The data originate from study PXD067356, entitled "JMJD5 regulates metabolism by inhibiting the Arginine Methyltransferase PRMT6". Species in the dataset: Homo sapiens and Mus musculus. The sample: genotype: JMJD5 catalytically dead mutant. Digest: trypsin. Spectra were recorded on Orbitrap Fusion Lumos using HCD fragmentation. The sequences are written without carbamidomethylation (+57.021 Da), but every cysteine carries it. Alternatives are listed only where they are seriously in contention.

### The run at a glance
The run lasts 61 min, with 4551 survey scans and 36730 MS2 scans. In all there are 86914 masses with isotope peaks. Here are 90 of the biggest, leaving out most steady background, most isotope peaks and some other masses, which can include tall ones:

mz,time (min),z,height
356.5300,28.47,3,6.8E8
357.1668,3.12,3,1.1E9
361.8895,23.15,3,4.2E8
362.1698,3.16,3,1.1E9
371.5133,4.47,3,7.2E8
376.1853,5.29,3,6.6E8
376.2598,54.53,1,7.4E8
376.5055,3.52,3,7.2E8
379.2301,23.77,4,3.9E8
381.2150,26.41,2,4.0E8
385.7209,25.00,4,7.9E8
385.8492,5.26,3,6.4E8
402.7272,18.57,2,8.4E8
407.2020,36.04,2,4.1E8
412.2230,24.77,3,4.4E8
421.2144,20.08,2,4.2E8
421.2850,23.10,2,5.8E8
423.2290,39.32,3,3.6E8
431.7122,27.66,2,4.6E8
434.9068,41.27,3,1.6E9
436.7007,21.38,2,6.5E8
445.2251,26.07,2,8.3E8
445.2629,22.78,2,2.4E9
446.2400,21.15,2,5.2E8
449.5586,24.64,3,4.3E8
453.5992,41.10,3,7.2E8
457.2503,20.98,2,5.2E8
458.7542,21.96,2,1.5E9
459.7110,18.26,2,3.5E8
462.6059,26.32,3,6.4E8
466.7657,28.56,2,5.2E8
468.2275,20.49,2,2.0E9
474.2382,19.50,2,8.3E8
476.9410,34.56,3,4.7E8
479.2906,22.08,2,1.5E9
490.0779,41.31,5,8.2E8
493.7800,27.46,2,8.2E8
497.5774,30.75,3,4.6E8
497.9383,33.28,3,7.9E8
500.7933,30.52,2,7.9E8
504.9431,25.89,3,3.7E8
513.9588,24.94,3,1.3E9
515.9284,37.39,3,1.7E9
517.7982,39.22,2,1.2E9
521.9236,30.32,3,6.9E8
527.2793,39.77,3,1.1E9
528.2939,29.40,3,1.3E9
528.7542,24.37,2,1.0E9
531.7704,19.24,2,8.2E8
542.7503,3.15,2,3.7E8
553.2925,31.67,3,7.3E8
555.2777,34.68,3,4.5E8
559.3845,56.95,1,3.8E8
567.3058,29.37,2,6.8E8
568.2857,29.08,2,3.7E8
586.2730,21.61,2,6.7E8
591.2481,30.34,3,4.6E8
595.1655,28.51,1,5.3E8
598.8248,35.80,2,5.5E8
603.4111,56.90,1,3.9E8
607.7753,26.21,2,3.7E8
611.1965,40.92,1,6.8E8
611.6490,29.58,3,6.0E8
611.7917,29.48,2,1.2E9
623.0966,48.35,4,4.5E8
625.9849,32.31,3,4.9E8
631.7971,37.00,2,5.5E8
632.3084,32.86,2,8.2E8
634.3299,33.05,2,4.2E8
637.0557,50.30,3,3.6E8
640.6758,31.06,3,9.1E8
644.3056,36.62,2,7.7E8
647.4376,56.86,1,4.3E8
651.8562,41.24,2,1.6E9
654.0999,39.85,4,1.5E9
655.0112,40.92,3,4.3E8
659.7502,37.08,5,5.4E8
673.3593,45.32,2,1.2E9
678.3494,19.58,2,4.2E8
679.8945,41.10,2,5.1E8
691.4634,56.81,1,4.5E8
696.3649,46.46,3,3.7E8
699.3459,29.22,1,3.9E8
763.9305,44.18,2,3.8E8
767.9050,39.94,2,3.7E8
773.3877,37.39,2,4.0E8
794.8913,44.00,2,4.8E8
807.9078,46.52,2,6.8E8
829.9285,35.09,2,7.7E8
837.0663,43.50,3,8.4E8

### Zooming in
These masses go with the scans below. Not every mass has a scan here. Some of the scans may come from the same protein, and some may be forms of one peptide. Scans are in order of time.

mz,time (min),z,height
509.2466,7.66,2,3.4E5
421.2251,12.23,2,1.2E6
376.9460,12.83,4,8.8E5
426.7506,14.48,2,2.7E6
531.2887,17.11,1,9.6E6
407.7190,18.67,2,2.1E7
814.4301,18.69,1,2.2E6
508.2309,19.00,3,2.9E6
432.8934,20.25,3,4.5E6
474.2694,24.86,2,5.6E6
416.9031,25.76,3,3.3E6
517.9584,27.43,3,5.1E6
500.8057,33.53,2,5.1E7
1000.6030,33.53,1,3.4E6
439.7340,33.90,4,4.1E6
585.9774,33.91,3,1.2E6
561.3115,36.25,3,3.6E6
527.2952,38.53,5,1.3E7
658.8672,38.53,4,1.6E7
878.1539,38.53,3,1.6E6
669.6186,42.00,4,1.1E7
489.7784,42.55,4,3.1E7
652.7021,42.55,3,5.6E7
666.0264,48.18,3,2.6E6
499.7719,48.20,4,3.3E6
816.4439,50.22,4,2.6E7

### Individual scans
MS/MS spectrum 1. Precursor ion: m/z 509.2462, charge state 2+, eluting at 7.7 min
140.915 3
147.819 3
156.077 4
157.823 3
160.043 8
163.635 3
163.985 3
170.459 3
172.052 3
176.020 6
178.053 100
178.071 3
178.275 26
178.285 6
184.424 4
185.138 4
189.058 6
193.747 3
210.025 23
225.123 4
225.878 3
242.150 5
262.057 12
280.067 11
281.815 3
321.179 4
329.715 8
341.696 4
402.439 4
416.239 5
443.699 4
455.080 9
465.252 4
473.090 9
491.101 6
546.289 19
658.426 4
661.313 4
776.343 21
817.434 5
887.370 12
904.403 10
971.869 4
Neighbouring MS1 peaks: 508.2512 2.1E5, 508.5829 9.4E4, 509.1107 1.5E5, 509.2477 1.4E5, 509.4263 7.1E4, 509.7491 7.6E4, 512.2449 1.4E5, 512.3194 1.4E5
Identified fragments:
* 321.179 = y3
* 225.123 = y4++
* 546.289 = y5
* 661.313 = y6
* 776.343 = y7
* 904.403 = y8
* 242.150 = b2
* 887.370 = y8-NH3
* 443.699 = y8-H2O++
Ranking: {"IQDDPQSSK": 0.95}
Source protein: DEP domain-containing protein 1A (DEPDC1, Q5TB30)

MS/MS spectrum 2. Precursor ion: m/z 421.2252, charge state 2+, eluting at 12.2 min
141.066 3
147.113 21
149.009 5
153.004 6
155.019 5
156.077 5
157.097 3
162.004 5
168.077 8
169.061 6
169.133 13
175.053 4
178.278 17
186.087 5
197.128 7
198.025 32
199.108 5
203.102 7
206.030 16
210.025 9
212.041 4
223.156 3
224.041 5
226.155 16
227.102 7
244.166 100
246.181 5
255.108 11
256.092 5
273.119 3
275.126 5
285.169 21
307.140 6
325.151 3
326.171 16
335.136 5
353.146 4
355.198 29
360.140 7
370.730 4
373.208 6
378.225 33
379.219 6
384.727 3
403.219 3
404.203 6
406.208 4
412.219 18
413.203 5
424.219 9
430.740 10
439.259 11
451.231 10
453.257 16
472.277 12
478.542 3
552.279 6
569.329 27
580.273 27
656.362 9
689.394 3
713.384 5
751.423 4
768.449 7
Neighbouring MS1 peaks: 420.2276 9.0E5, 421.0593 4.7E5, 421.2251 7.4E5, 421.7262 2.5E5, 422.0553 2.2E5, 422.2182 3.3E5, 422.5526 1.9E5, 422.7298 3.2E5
Identified fragments:
* 147.113 = y1
* 244.166 = y2
* 373.208 = y3
* 472.277 = y4
* 569.329 = y5
* 285.169 = y5++
* 656.362 = y6
* 713.384 = y7
* 186.087 = b2
* 273.119 = b3
* 226.155 = y2-H2O
* 355.198 = y3-H2O
* 168.077 = b2-H2O
* 169.061 = b2-NH3
* 255.108 = b3-H2O
* 256.092 = b3-NH3
* 353.146 = b4-NH3
* 451.231 = b5-H2O
* 580.273 = b6-H2O
* 412.219 = precursor-H2O++
* 169.133 = PV-CO internal
* 197.128 = PV internal
* 199.108 = EP-CO internal
* 227.102 = EP internal
* 326.171 = PVE internal
* 413.203 = SPVE internal
Ranking: {"QGSPVEPK": 0.99}
Source protein: Uncharacterized protein KIAA1671 (KIAA1671, Q9BY89)

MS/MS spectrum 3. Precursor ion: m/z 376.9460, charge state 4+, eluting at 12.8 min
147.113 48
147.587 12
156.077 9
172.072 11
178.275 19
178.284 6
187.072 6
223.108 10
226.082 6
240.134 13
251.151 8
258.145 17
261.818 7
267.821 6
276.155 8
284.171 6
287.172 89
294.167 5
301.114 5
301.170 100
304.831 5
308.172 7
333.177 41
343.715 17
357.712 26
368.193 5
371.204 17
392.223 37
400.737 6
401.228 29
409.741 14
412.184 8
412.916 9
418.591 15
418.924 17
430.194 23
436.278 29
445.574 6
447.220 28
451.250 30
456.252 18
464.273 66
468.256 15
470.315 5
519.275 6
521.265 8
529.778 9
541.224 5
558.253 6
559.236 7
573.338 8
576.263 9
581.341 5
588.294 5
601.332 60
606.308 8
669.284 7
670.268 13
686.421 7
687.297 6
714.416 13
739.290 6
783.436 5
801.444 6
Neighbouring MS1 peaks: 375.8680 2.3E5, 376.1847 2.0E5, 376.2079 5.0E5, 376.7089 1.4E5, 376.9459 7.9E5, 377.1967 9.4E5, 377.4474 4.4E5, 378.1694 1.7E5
Identified fragments:
* 147.113 = y1
* 276.155 = y2
* 333.177 = y3
* 447.220 = y4
* 576.263 = y5
* 606.308 = y11++
* 294.167 = b2
* 147.587 = b2++
* 464.273 = b4
* 601.332 = b5
* 301.170 = b5++
* 714.416 = b6
* 357.712 = b6++
* 801.444 = b7
* 401.228 = b7++
* 267.821 = b7+++
* 529.778 = b9++
* 258.145 = y2-H2O
* 430.194 = y4-NH3
* 558.253 = y5-H2O
* 559.236 = y5-NH3
* 687.297 = y6-NH3
* 783.436 = b7-H2O
* 392.223 = b7-H2O++
* 456.252 = b8-H2O++
* 521.265 = b9-NH3++
* 436.278 = a4
* 573.338 = a5
* 686.421 = a6
* 172.072 = NG internal
* 187.072 = GE internal
* 251.151 = LH internal
* 301.114 = ENG internal
* 308.172 = HGL internal
Ranking: {"RHGLHLSQENGEK": 0.99}
Source protein: DEP domain-containing protein 1A (DEPDC1, Q5TB30)

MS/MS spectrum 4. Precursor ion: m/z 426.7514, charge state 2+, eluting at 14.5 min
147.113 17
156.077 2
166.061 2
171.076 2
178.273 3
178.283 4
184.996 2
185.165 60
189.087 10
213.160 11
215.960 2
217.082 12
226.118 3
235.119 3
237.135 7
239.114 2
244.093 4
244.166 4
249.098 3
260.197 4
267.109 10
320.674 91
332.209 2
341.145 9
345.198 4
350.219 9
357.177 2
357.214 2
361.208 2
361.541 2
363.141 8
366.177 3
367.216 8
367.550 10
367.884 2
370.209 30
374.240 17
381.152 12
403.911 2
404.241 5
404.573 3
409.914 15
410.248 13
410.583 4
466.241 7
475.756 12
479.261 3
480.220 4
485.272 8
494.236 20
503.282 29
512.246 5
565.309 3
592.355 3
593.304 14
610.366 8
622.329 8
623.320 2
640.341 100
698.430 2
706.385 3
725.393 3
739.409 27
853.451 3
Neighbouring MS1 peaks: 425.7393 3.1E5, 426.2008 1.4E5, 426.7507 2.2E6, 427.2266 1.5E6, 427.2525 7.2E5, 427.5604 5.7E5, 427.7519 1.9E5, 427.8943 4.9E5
Identified fragments:
* 147.113 = y1
* 260.197 = y2
* 374.240 = y3
* 503.282 = y4
* 640.341 = y5
* 320.674 = y5++
* 739.409 = y6
* 370.209 = y6++
* 213.160 = b2
* 350.219 = b3
* 479.261 = b4
* 593.304 = b5
* 706.385 = b6
* 357.214 = y3-NH3
* 485.272 = y4-H2O
* 622.329 = y5-H2O
* 623.320 = y5-NH3
* 332.209 = b3-H2O
* 185.165 = a2
* 565.309 = a5
* 237.135 = VH internal
* 239.114 = HE-CO internal
* 244.093 = EN internal
* 249.098 = HE-H2O internal
* 267.109 = HE internal
* 357.177 = ENL internal
* 363.141 = HEN-H2O internal
* 366.177 = VHE internal
* 381.152 = HEN internal
* 480.220 = VHEN internal
* 494.236 = HENL internal
Ranking: {"IVHENLK": 0.99}
Source protein: Cyclin-dependent kinase 17 (CDK17, Q00537)

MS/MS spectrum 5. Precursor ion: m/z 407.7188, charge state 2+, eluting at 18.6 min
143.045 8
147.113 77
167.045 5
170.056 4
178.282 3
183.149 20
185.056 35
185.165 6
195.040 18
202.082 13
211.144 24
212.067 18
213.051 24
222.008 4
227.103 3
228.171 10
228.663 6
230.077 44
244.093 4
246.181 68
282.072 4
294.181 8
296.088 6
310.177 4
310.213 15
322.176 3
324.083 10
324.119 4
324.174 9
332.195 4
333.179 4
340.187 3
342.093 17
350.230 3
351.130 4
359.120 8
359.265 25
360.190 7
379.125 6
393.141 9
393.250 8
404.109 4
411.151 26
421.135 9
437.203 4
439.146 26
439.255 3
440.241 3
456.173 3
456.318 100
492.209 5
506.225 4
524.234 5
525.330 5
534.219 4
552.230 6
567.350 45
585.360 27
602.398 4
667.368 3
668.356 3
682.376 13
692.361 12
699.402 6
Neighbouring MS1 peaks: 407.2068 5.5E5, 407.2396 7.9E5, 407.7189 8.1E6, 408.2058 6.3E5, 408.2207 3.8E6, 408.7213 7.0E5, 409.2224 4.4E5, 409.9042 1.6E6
Identified fragments:
* 147.113 = y1
* 246.181 = y2
* 359.265 = y3
* 456.318 = y4
* 228.663 = y4++
* 585.360 = y5
* 699.402 = y6
* 230.077 = b2
* 359.120 = b3
* 456.173 = b4
* 228.171 = y2-H2O
* 567.350 = y5-H2O
* 682.376 = y6-NH3
* 212.067 = b2-H2O
* 213.051 = b2-NH3
* 342.093 = b3-NH3
* 439.146 = b4-NH3
* 552.230 = b5-NH3
* 202.082 = a2
* 183.149 = PI-CO internal
* 211.144 = PI internal
* 227.103 = EP internal
* 244.093 = NE internal
* 310.213 = PIV internal
* 322.176 = EPI-H2O internal
* 340.187 = EPI internal
* 439.255 = EPIV internal
Ranking: {"DNEPIVK": 0.99}
Source protein: Cyclin-dependent kinase 17 (CDK17, Q00537)

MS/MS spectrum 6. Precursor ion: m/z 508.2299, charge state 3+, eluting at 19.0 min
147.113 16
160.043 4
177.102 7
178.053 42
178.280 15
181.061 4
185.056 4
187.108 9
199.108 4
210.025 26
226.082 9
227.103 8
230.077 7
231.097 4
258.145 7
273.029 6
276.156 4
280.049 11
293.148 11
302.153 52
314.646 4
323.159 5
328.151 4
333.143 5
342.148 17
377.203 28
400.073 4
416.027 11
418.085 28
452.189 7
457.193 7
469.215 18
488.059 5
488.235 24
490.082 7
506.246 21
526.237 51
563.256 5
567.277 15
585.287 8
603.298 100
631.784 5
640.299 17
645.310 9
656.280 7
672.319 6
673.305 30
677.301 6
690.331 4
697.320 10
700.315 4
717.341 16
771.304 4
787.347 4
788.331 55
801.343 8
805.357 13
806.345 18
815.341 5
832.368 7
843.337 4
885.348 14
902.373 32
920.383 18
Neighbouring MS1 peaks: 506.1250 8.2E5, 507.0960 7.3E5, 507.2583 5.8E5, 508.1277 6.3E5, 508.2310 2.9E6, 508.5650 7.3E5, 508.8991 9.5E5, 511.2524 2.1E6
Identified fragments:
* 147.113 = y1
* 276.156 = y2
* 377.203 = y3
* 506.246 = y4
* 603.298 = y5
* 302.153 = y5++
* 717.341 = y6
* 832.368 = y7
* 640.299 = y11++
* 697.320 = y12++
* 806.345 = b7
* 920.383 = b8
* 258.145 = y2-H2O
* 488.235 = y4-H2O
* 585.287 = y5-H2O
* 293.148 = y5-H2O++
* 700.315 = y6-NH3
* 815.341 = y7-NH3
* 631.784 = y11-NH3++
* 226.082 = b2-H2O
* 469.215 = b4-H2O
* 526.237 = b5-H2O
* 673.305 = b6-H2O
* 788.331 = b7-H2O
* 902.373 = b8-H2O
* 199.108 = PE-CO internal
* 227.103 = PE internal
* 230.077 = DN internal
* 231.097 = ET internal
* 328.151 = PET internal
* 457.193 = PETE internal
Ranking: {"ENSRGFDNPETEK": 0.99}
Source protein: Uncharacterized protein KIAA1671 (KIAA1671, Q9BY89)

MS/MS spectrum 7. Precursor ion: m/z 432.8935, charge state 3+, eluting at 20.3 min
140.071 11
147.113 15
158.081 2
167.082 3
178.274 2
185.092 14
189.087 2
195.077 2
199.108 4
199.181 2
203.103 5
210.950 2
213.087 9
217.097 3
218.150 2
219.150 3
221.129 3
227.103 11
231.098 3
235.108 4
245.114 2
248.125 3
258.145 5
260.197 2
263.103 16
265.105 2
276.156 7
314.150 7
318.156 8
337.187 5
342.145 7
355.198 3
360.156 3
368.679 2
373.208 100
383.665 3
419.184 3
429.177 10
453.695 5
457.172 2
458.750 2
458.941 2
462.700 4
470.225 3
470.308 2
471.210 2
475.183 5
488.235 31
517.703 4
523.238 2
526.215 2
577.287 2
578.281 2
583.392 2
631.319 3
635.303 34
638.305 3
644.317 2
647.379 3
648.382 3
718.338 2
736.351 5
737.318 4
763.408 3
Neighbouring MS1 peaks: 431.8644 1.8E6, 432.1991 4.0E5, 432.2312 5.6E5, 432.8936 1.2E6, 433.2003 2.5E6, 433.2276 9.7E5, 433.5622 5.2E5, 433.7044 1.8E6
Identified fragments: no assignments
Ranking: unknown

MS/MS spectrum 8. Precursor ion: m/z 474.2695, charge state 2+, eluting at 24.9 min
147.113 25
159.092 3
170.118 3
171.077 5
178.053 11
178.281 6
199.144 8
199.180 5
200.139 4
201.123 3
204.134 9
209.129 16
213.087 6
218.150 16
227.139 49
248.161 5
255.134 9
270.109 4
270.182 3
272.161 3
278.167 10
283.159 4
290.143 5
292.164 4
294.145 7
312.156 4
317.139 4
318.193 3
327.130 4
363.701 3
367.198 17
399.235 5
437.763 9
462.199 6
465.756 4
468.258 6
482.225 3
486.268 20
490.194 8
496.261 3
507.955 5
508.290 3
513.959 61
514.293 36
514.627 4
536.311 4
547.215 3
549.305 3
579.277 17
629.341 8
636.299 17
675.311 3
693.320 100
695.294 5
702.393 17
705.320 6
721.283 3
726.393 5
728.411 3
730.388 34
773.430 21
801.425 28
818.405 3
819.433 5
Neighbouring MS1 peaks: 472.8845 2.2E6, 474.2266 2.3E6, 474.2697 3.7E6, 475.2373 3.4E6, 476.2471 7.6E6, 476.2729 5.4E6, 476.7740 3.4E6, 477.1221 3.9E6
Identified fragments:
* 147.113 = y1
* 218.150 = y2
* 549.305 = y5
* 399.235 = b3
* 486.268 = b4
* 292.164 = b5++
* 730.388 = b6
* 801.425 = b7
* 200.139 = y2-H2O
* 201.123 = y2-NH3
* 468.258 = b4-H2O
* 283.159 = b5-H2O++
* 702.393 = a6
* 773.430 = a7
* 465.756 = precursor-NH3++
Ranking: {"RIESPFAK": 0.99}
Source protein: Zinc finger protein 830 (ZNF830, Q96NB3)

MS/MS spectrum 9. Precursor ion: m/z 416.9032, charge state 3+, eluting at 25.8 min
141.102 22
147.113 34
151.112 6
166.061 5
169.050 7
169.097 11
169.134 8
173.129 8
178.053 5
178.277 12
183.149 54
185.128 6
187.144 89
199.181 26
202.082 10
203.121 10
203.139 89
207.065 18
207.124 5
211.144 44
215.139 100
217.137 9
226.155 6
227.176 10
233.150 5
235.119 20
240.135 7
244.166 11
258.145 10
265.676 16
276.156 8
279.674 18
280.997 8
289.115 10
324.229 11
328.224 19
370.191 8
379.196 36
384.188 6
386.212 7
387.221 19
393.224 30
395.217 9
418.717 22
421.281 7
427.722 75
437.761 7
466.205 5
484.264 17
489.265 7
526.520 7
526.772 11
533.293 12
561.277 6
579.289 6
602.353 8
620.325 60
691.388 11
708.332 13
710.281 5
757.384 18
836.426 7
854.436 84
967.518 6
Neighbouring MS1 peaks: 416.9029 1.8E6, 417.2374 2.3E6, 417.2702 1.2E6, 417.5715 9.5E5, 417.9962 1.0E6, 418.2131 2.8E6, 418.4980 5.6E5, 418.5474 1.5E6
Identified fragments:
* 147.113 = y1
* 276.156 = y2
* 533.293 = y5
* 620.325 = y6
* 757.384 = y7
* 379.196 = y7++
* 854.436 = y8
* 427.722 = y8++
* 967.518 = y9
* 484.264 = y9++
* 393.224 = y11+++
* 169.097 = b2
* 387.221 = b8++
* 258.145 = y2-H2O
* 370.191 = y7-H2O++
* 836.426 = y8-H2O
* 418.717 = y8-H2O++
* 141.102 = a2
* 324.229 = PII internal
* 421.281 = PIIP internal
* 466.205 = PHSGS internal
* 579.289 = PHSGSI internal
Ranking: {"APIIPHSGSIEK": 0.99}
Source protein: Zinc finger protein 830 (ZNF830, Q96NB3)

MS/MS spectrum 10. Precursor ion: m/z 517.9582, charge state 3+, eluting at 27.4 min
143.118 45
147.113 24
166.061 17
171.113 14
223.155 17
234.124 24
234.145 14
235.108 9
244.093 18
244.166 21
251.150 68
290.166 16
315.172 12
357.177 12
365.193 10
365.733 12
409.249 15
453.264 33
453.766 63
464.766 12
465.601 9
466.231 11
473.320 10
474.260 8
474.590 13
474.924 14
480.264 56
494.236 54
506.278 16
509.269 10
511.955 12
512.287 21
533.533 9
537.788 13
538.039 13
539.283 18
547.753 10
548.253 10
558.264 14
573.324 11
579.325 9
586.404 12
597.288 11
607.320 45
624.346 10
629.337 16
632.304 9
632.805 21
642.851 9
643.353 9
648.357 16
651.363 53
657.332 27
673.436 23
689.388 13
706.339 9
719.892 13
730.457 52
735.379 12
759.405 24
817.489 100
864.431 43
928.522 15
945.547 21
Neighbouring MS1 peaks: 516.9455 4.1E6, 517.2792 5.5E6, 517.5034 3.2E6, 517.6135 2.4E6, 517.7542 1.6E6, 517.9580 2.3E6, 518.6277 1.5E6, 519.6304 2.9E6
Identified fragments:
* 147.113 = y1
* 473.320 = y4
* 586.404 = y5
* 673.436 = y6
* 730.457 = y7
* 365.733 = y7++
* 817.489 = y8
* 409.249 = y8++
* 945.547 = y9
* 651.363 = y12++
* 719.892 = y13++
* 480.264 = y13+++
* 251.150 = b2
* 365.193 = b3
* 494.236 = b4
* 607.320 = b5
* 735.379 = b6
* 928.522 = y9-NH3
* 464.766 = y9-NH3++
* 642.851 = y12-NH3++
* 223.155 = a2
* 579.325 = a5
* 511.955 = precursor-H2O+++
* 512.287 = precursor-NH3+++
* 143.118 = LG-CO internal
* 171.113 = LG internal
* 244.093 = NE internal
* 357.177 = NEL internal
* 643.353 = y12-NH3++ isotope
Ranking: {"LHNELQSGSLRLGK": 0.99}
Source protein: RRP12-like protein (RRP12, Q5JTH9)

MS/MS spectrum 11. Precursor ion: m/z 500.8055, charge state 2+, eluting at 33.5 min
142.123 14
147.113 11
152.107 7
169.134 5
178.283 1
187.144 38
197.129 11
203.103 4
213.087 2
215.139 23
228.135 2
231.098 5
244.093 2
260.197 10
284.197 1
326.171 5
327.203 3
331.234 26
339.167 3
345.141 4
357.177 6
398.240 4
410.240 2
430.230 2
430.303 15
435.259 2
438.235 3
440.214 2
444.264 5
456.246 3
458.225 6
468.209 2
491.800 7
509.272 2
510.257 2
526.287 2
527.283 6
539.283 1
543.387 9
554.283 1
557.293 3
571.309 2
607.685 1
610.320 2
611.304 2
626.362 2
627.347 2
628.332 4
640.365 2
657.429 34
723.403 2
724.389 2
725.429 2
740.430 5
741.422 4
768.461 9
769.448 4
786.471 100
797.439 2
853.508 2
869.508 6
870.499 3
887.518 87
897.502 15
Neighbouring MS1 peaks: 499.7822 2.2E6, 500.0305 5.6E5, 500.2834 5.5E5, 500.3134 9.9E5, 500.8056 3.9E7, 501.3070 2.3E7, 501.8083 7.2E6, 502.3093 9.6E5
Identified fragments:
* 147.113 = y1
* 260.197 = y2
* 331.234 = y3
* 430.303 = y4
* 543.387 = y5
* 657.429 = y6
* 786.471 = y7
* 887.518 = y8
* 444.264 = y8++
* 215.139 = b2
* 458.225 = b4
* 571.309 = b5
* 741.422 = b7
* 768.461 = y7-H2O
* 769.448 = y7-NH3
* 869.508 = y8-H2O
* 870.499 = y8-NH3
* 435.259 = y8-H2O++
* 197.129 = b2-H2O
* 326.171 = b3-H2O
* 440.214 = b4-H2O
* 554.283 = b5-NH3
* 723.403 = b7-H2O
* 724.389 = b7-NH3
* 187.144 = a2
* 430.230 = a4
* 491.800 = precursor-H2O++
* 203.103 = TE-CO internal
* 213.087 = TE-H2O internal
* 228.135 = NL internal
* 231.098 = TE internal
* 244.093 = EN internal
* 284.197 = LVA internal
* 327.203 = NLV internal
* 339.167 = ENL-H2O internal
* 345.141 = TEN internal
* 357.177 = ENL internal
* 398.240 = NLVA internal
* 456.246 = ENLV internal
Ranking: {"LTENLVALK": 0.99}
Source protein: Cyclin-dependent kinase 17 (CDK17, Q00537) (or a close relative)

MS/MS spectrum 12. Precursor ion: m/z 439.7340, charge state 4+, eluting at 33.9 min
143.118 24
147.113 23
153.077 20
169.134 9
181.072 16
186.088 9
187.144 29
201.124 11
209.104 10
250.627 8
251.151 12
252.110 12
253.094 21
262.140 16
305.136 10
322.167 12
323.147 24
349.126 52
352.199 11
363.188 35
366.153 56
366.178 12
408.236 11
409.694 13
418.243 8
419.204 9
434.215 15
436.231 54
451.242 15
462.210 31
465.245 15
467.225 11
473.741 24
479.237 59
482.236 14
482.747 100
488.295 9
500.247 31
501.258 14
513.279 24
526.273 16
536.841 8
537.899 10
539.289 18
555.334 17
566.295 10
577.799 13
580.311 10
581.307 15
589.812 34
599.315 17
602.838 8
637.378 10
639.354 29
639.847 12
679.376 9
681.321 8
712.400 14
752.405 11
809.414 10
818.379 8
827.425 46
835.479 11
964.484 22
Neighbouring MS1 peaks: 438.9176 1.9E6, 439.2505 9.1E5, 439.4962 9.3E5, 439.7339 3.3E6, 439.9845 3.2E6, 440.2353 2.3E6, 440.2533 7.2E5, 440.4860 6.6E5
Identified fragments:
* 147.113 = y1
* 262.140 = y2
* 363.188 = y3
* 500.247 = y4
* 250.627 = y4++
* 599.315 = y5
* 712.400 = y6
* 827.425 = y7
* 964.484 = y8
* 482.747 = y8++
* 322.167 = y8+++
* 539.289 = y9++
* 589.812 = y10++
* 181.072 = b1
* 252.110 = b2
* 366.153 = b3
* 479.237 = b4
* 482.236 = y4-H2O
* 581.307 = y5-H2O
* 809.414 = y7-H2O
* 473.741 = y8-H2O++
* 349.126 = b3-NH3
* 462.210 = b4-NH3
* 153.077 = a1
* 451.242 = a4
* 186.088 = AN internal
* 201.124 = VT internal
* 251.151 = LH internal
* 253.094 = HD internal
* 352.199 = TLH internal
* 366.178 = LHD internal
* 465.245 = HDIV internal
* 467.225 = TLHD internal
Ranking: {"[Carbamyl]-HANIVTLHDIVHTDK": 0.85}
Source protein: Cyclin-dependent kinase 17 (CDK17, Q00537)

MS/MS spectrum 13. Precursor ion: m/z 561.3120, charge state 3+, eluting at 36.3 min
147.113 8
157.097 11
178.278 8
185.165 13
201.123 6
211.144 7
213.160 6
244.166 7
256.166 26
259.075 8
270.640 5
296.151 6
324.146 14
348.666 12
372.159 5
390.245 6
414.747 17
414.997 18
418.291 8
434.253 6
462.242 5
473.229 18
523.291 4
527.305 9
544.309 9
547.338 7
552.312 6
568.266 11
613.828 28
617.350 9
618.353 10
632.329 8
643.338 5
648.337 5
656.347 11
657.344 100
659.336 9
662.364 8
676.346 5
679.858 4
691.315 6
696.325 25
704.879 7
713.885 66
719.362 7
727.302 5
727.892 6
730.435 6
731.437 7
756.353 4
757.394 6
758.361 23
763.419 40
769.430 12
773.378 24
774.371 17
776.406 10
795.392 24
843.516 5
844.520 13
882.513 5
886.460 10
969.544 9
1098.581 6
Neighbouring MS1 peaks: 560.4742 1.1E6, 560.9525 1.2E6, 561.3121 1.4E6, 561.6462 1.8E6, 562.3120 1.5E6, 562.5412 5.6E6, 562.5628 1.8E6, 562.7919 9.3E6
Identified fragments:
* 147.113 = y1
* 390.245 = y3
* 527.305 = y4
* 656.347 = y5
* 769.430 = y6
* 882.513 = y7
* 969.544 = y8
* 1098.581 = y9
* 613.828 = y11++
* 657.344 = y12++
* 713.885 = y13++
* 763.419 = y14++
* 157.097 = b2
* 256.166 = b3
* 648.337 = y12-H2O++
* 704.879 = y13-H2O++
* 185.165 = VL-CO internal
* 201.123 = LS internal
* 213.160 = VL internal
Ranking: {"GVVLSGAESLLEHSRK": 0.99}
Source protein: Uncharacterized protein KIAA1671 (KIAA1671, Q9BY89)
Probably co-isolated: RAMNLGDFNDIMRK, charge 3, m/z 560.95; its peaks: y3 434.253, b4 473.229, y4 547.338, b6 643.338, y5 662.364, b7 758.361, y6 776.406

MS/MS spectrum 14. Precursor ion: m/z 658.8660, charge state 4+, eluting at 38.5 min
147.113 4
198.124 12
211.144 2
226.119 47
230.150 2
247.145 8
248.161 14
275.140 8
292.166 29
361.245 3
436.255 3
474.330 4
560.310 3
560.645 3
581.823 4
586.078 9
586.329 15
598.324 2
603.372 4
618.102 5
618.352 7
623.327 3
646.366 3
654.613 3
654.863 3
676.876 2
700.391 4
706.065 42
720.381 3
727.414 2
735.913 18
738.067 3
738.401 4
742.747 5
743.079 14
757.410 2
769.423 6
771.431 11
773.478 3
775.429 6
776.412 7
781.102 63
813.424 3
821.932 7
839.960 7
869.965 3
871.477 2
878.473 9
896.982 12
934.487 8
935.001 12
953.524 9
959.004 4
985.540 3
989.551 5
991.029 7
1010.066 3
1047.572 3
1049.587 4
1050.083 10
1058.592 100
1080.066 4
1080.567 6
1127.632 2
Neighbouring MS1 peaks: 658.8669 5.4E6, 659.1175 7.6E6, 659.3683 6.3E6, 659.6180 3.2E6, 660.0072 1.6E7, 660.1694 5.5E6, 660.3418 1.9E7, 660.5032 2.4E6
Identified fragments:
* 147.113 = y1
* 248.161 = y2
* 361.245 = y3
* 474.330 = y4
* 603.372 = y5
* 773.478 = y7
* 989.551 = y9
* 735.913 = y13++
* 771.431 = y14++
* 839.960 = y15++
* 560.310 = y15+++
* 896.982 = y16++
* 598.324 = y16+++
* 953.524 = y17++
* 1010.066 = y18++
* 1058.592 = y19++
* 706.065 = y19+++
* 781.102 = y21+++
* 586.078 = y21++++
* 618.102 = y22++++
* 292.166 = b2
* 727.414 = b6
* 581.823 = b10++
* 959.004 = b17++
* 1080.066 = b19++
* 720.381 = b19+++
* 230.150 = y2-H2O
* 1049.587 = y19-H2O++
* 1050.083 = y19-NH3++
* 275.140 = b2-NH3
* 654.613 = precursor-NH3++++
* 198.124 = PQ-CO internal
* 211.144 = PL internal
* 226.119 = PQ internal
* 436.255 = PQPL internal
* 646.366 = PLINHA internal
* 560.645 = y15+++ isotope
* 586.329 = y21++++ isotope
* 618.352 = y22++++ isotope
* 654.863 = precursor-NH3++++ isotope
* 1080.567 = b19++ isotope
Ranking: {"YKPQPLINHAPRLDSEGIELITK": 0.99}
Source protein: Cyclin-dependent kinase 17 (CDK17, Q00537)

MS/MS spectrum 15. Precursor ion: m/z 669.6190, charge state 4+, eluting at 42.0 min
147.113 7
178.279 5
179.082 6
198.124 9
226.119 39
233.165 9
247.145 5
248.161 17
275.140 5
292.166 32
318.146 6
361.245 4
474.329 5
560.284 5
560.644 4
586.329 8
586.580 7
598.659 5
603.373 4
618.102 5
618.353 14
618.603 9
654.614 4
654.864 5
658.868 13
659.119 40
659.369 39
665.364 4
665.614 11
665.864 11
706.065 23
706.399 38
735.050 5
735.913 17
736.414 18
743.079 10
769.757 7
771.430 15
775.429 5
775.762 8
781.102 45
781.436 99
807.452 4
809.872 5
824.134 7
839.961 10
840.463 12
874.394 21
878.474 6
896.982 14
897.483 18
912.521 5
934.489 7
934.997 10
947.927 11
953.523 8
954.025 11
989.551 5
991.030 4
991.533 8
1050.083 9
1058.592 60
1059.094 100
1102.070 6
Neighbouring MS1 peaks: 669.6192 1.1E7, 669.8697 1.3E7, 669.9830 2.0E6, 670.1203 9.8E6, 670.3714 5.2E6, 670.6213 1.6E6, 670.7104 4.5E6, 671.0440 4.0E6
Identified fragments: no assignments
Ranking: no reliable match

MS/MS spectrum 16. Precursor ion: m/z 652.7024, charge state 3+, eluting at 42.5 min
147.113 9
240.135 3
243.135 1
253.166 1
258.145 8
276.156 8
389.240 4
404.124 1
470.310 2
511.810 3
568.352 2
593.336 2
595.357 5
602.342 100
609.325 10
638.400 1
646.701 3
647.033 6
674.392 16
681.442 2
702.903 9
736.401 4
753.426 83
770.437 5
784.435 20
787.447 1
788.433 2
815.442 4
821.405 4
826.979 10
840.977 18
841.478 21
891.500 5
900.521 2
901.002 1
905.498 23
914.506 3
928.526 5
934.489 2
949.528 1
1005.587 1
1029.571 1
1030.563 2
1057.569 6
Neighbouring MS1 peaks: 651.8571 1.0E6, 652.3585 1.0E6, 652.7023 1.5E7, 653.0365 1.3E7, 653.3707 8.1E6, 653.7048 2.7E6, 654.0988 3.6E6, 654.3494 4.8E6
Identified fragments:
* 147.113 = y1
* 276.156 = y2
* 389.240 = y3
* 609.325 = y5
* 821.405 = y7
* 934.489 = y8
* 602.342 = y10++
* 470.310 = b4
* 638.400 = b6
* 753.426 = b7
* 511.810 = b9++
* 568.352 = b10++
* 674.392 = b12++
* 702.903 = b13++
* 784.435 = b14++
* 840.977 = b15++
* 905.498 = b16++
* 258.145 = y2-H2O
* 593.336 = y10-H2O++
* 891.500 = y16-H2O++
* 253.166 = b2-NH3
* 736.401 = b7-NH3
* 1005.587 = b9-NH3
* 646.701 = precursor-H2O+++
* 647.033 = precursor-NH3+++
* 243.135 = LE internal
* 841.478 = b15++ isotope
Ranking: {"RLSLPADIRIPDGYLEK": 0.99}
Source protein: Cyclin-dependent kinase 17 (CDK17, Q00537)

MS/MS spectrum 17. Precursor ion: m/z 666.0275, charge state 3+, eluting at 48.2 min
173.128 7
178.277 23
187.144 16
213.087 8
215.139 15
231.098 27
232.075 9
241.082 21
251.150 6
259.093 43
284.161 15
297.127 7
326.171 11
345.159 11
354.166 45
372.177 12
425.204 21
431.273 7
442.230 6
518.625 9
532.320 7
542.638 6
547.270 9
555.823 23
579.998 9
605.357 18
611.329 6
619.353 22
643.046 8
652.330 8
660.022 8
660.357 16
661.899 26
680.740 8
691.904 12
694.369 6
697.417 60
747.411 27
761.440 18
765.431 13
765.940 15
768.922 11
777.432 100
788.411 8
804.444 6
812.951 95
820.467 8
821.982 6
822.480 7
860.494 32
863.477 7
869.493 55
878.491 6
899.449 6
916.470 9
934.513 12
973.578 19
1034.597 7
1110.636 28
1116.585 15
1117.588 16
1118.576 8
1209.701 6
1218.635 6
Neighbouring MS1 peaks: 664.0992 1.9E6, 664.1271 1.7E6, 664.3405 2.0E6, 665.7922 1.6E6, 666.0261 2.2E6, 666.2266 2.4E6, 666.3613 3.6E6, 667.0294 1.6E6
Identified fragments:
* 431.273 = y4
* 532.320 = y5
* 619.353 = y6
* 747.411 = y7
* 860.494 = y8
* 973.578 = y9
* 1110.636 = y10
* 555.823 = y10++
* 1209.701 = y11
* 605.357 = y11++
* 661.899 = y12++
* 697.417 = y13++
* 777.432 = y14++
* 812.951 = y15++
* 869.493 = y16++
* 579.998 = y16+++
* 259.093 = b2
* 372.177 = b3
* 768.922 = y14-NH3++
* 804.444 = y15-NH3++
* 241.082 = b2-H2O
* 354.166 = b3-H2O
* 425.204 = b4-H2O
* 1118.576 = b10-H2O
* 916.470 = b17-H2O++
* 231.098 = a2
* 660.022 = precursor-H2O+++
* 660.357 = precursor-NH3+++
* 232.075 = AC internal
* 251.150 = HI internal
* 345.159 = LAC internal
Ranking: {"EELACALVHILQSTGRAK": 0.99}
Source protein: Ras GTPase-activating protein nGAP (RASAL2, Q9UJF2)

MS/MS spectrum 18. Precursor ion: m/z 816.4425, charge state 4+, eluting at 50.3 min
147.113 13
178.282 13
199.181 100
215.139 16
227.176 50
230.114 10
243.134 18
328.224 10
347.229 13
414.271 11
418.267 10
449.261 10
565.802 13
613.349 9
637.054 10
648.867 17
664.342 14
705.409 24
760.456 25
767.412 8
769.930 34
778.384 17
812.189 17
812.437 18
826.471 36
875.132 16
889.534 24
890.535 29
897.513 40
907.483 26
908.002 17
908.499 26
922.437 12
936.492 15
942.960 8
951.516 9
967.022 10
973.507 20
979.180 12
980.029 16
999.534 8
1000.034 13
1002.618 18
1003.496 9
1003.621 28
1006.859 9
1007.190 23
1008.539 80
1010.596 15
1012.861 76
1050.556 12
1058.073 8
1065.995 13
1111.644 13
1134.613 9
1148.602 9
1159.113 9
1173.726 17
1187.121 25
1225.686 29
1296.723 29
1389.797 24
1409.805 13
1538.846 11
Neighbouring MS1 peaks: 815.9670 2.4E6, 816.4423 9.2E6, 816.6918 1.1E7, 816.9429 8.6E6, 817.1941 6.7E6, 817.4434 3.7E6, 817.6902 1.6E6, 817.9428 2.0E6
Identified fragments:
* 147.113 = y1
* 347.229 = y3
* 418.267 = y4
* 760.456 = y8
* 897.513 = y9
* 449.261 = y9++
* 1010.596 = y10
* 1111.644 = y11
* 1225.686 = y12
* 613.349 = y12++
* 1296.723 = y13
* 648.867 = y13++
* 1409.805 = y14
* 705.409 = y14++
* 1538.846 = y15
* 769.930 = y15++
* 826.471 = y16++
* 908.002 = y17++
* 951.516 = y18++
* 980.029 = y19++
* 1008.539 = y20++
* 1058.073 = y21++
* 1187.121 = y24++
* 875.132 = y26+++
* 907.483 = y27+++
* 936.492 = y28+++
* 979.180 = y29+++
* 1012.861 = y30+++
* 1050.556 = y31+++
* 227.176 = b2
* 328.224 = b3
* 1148.602 = b11
* 999.534 = y20-H2O++
* 1000.034 = y20-NH3++
* 565.802 = b11-H2O++
* 199.181 = a2
* 812.189 = precursor-NH3++++
* 215.139 = LT internal
* 230.114 = TQ internal
* 243.134 = LE internal
* 812.437 = precursor-NH3++++ isotope
* 908.499 = y17++ isotope
Ranking: {"LLTQSPHIGNSVGGSYLELANTLHSAALASLK": 0.99}
Source protein: Isoform 2 of Colorectal mutant cancer protein (MCC, P23508-2)

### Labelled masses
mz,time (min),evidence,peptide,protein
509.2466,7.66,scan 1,IQDDPQSSK,DEPDC1
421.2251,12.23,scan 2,QGSPVEPK,KIAA1671
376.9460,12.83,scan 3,RHGLHLSQENGEK,DEPDC1
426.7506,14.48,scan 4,IVHENLK,CDK17
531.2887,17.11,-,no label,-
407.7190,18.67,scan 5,DNEPIVK,CDK17
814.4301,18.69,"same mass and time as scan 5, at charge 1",DNEPIVK,CDK17
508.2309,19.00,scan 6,ENSRGFDNPETEK,KIAA1671
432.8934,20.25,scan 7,no label,-
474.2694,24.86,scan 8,RIESPFAK,ZNF830
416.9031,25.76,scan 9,APIIPHSGSIEK,ZNF830
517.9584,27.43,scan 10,LHNELQSGSLRLGK,RRP12
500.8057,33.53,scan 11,LTENLVALK,CDK17 (or a close relative)
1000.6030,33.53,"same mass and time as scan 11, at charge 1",LTENLVALK,CDK17 (or a close relative)
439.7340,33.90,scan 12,[Carbamyl]-HANIVTLHDIVHTDK,CDK17
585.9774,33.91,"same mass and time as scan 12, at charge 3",[Carbamyl]-HANIVTLHDIVHTDK,CDK17
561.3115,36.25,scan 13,GVVLSGAESLLEHSRK,KIAA1671
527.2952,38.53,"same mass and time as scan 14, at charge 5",YKPQPLINHAPRLDSEGIELITK,CDK17
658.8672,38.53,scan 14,YKPQPLINHAPRLDSEGIELITK,CDK17
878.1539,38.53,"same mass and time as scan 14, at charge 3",YKPQPLINHAPRLDSEGIELITK,CDK17
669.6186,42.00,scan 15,no label,-
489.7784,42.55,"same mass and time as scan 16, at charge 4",RLSLPADIRIPDGYLEK,CDK17
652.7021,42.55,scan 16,RLSLPADIRIPDGYLEK,CDK17
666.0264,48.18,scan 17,EELACALVHILQSTGRAK,RASAL2
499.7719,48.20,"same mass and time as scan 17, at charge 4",EELACALVHILQSTGRAK,RASAL2
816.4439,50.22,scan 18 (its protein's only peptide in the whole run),LLTQSPHIGNSVGGSYLELANTLHSAALASLK,MCC (rests on one peptide)

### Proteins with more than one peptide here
- Scans 1 and 3: 2 peptides of DEP domain-containing protein 1A (DEPDC1, Q5TB30). These scans cover residues 150-162 and 321-329 of its 811 residues.
- Scans 2, 6 and 13: 3 peptides of Uncharacterized protein KIAA1671 (KIAA1671, Q9BY89). These scans cover residues 671-683, 1017-1024 and 1042-1057 of its 1806 residues.
- Scans 4, 5, 11, 12, 14 and 16: 6 peptides of Cyclin-dependent kinase 17 (CDK17, Q00537). These scans cover residues 38-44, 96-102, 144-160, 213-221, 247-261 and 430-452 of its 523 residues. 1 of the peptides could also come from a close relative.
- Scans 8 and 9: 2 peptides of Zinc finger protein 830 (ZNF830, Q96NB3). These scans cover residues 37-44 and 217-228 of its 372 residues.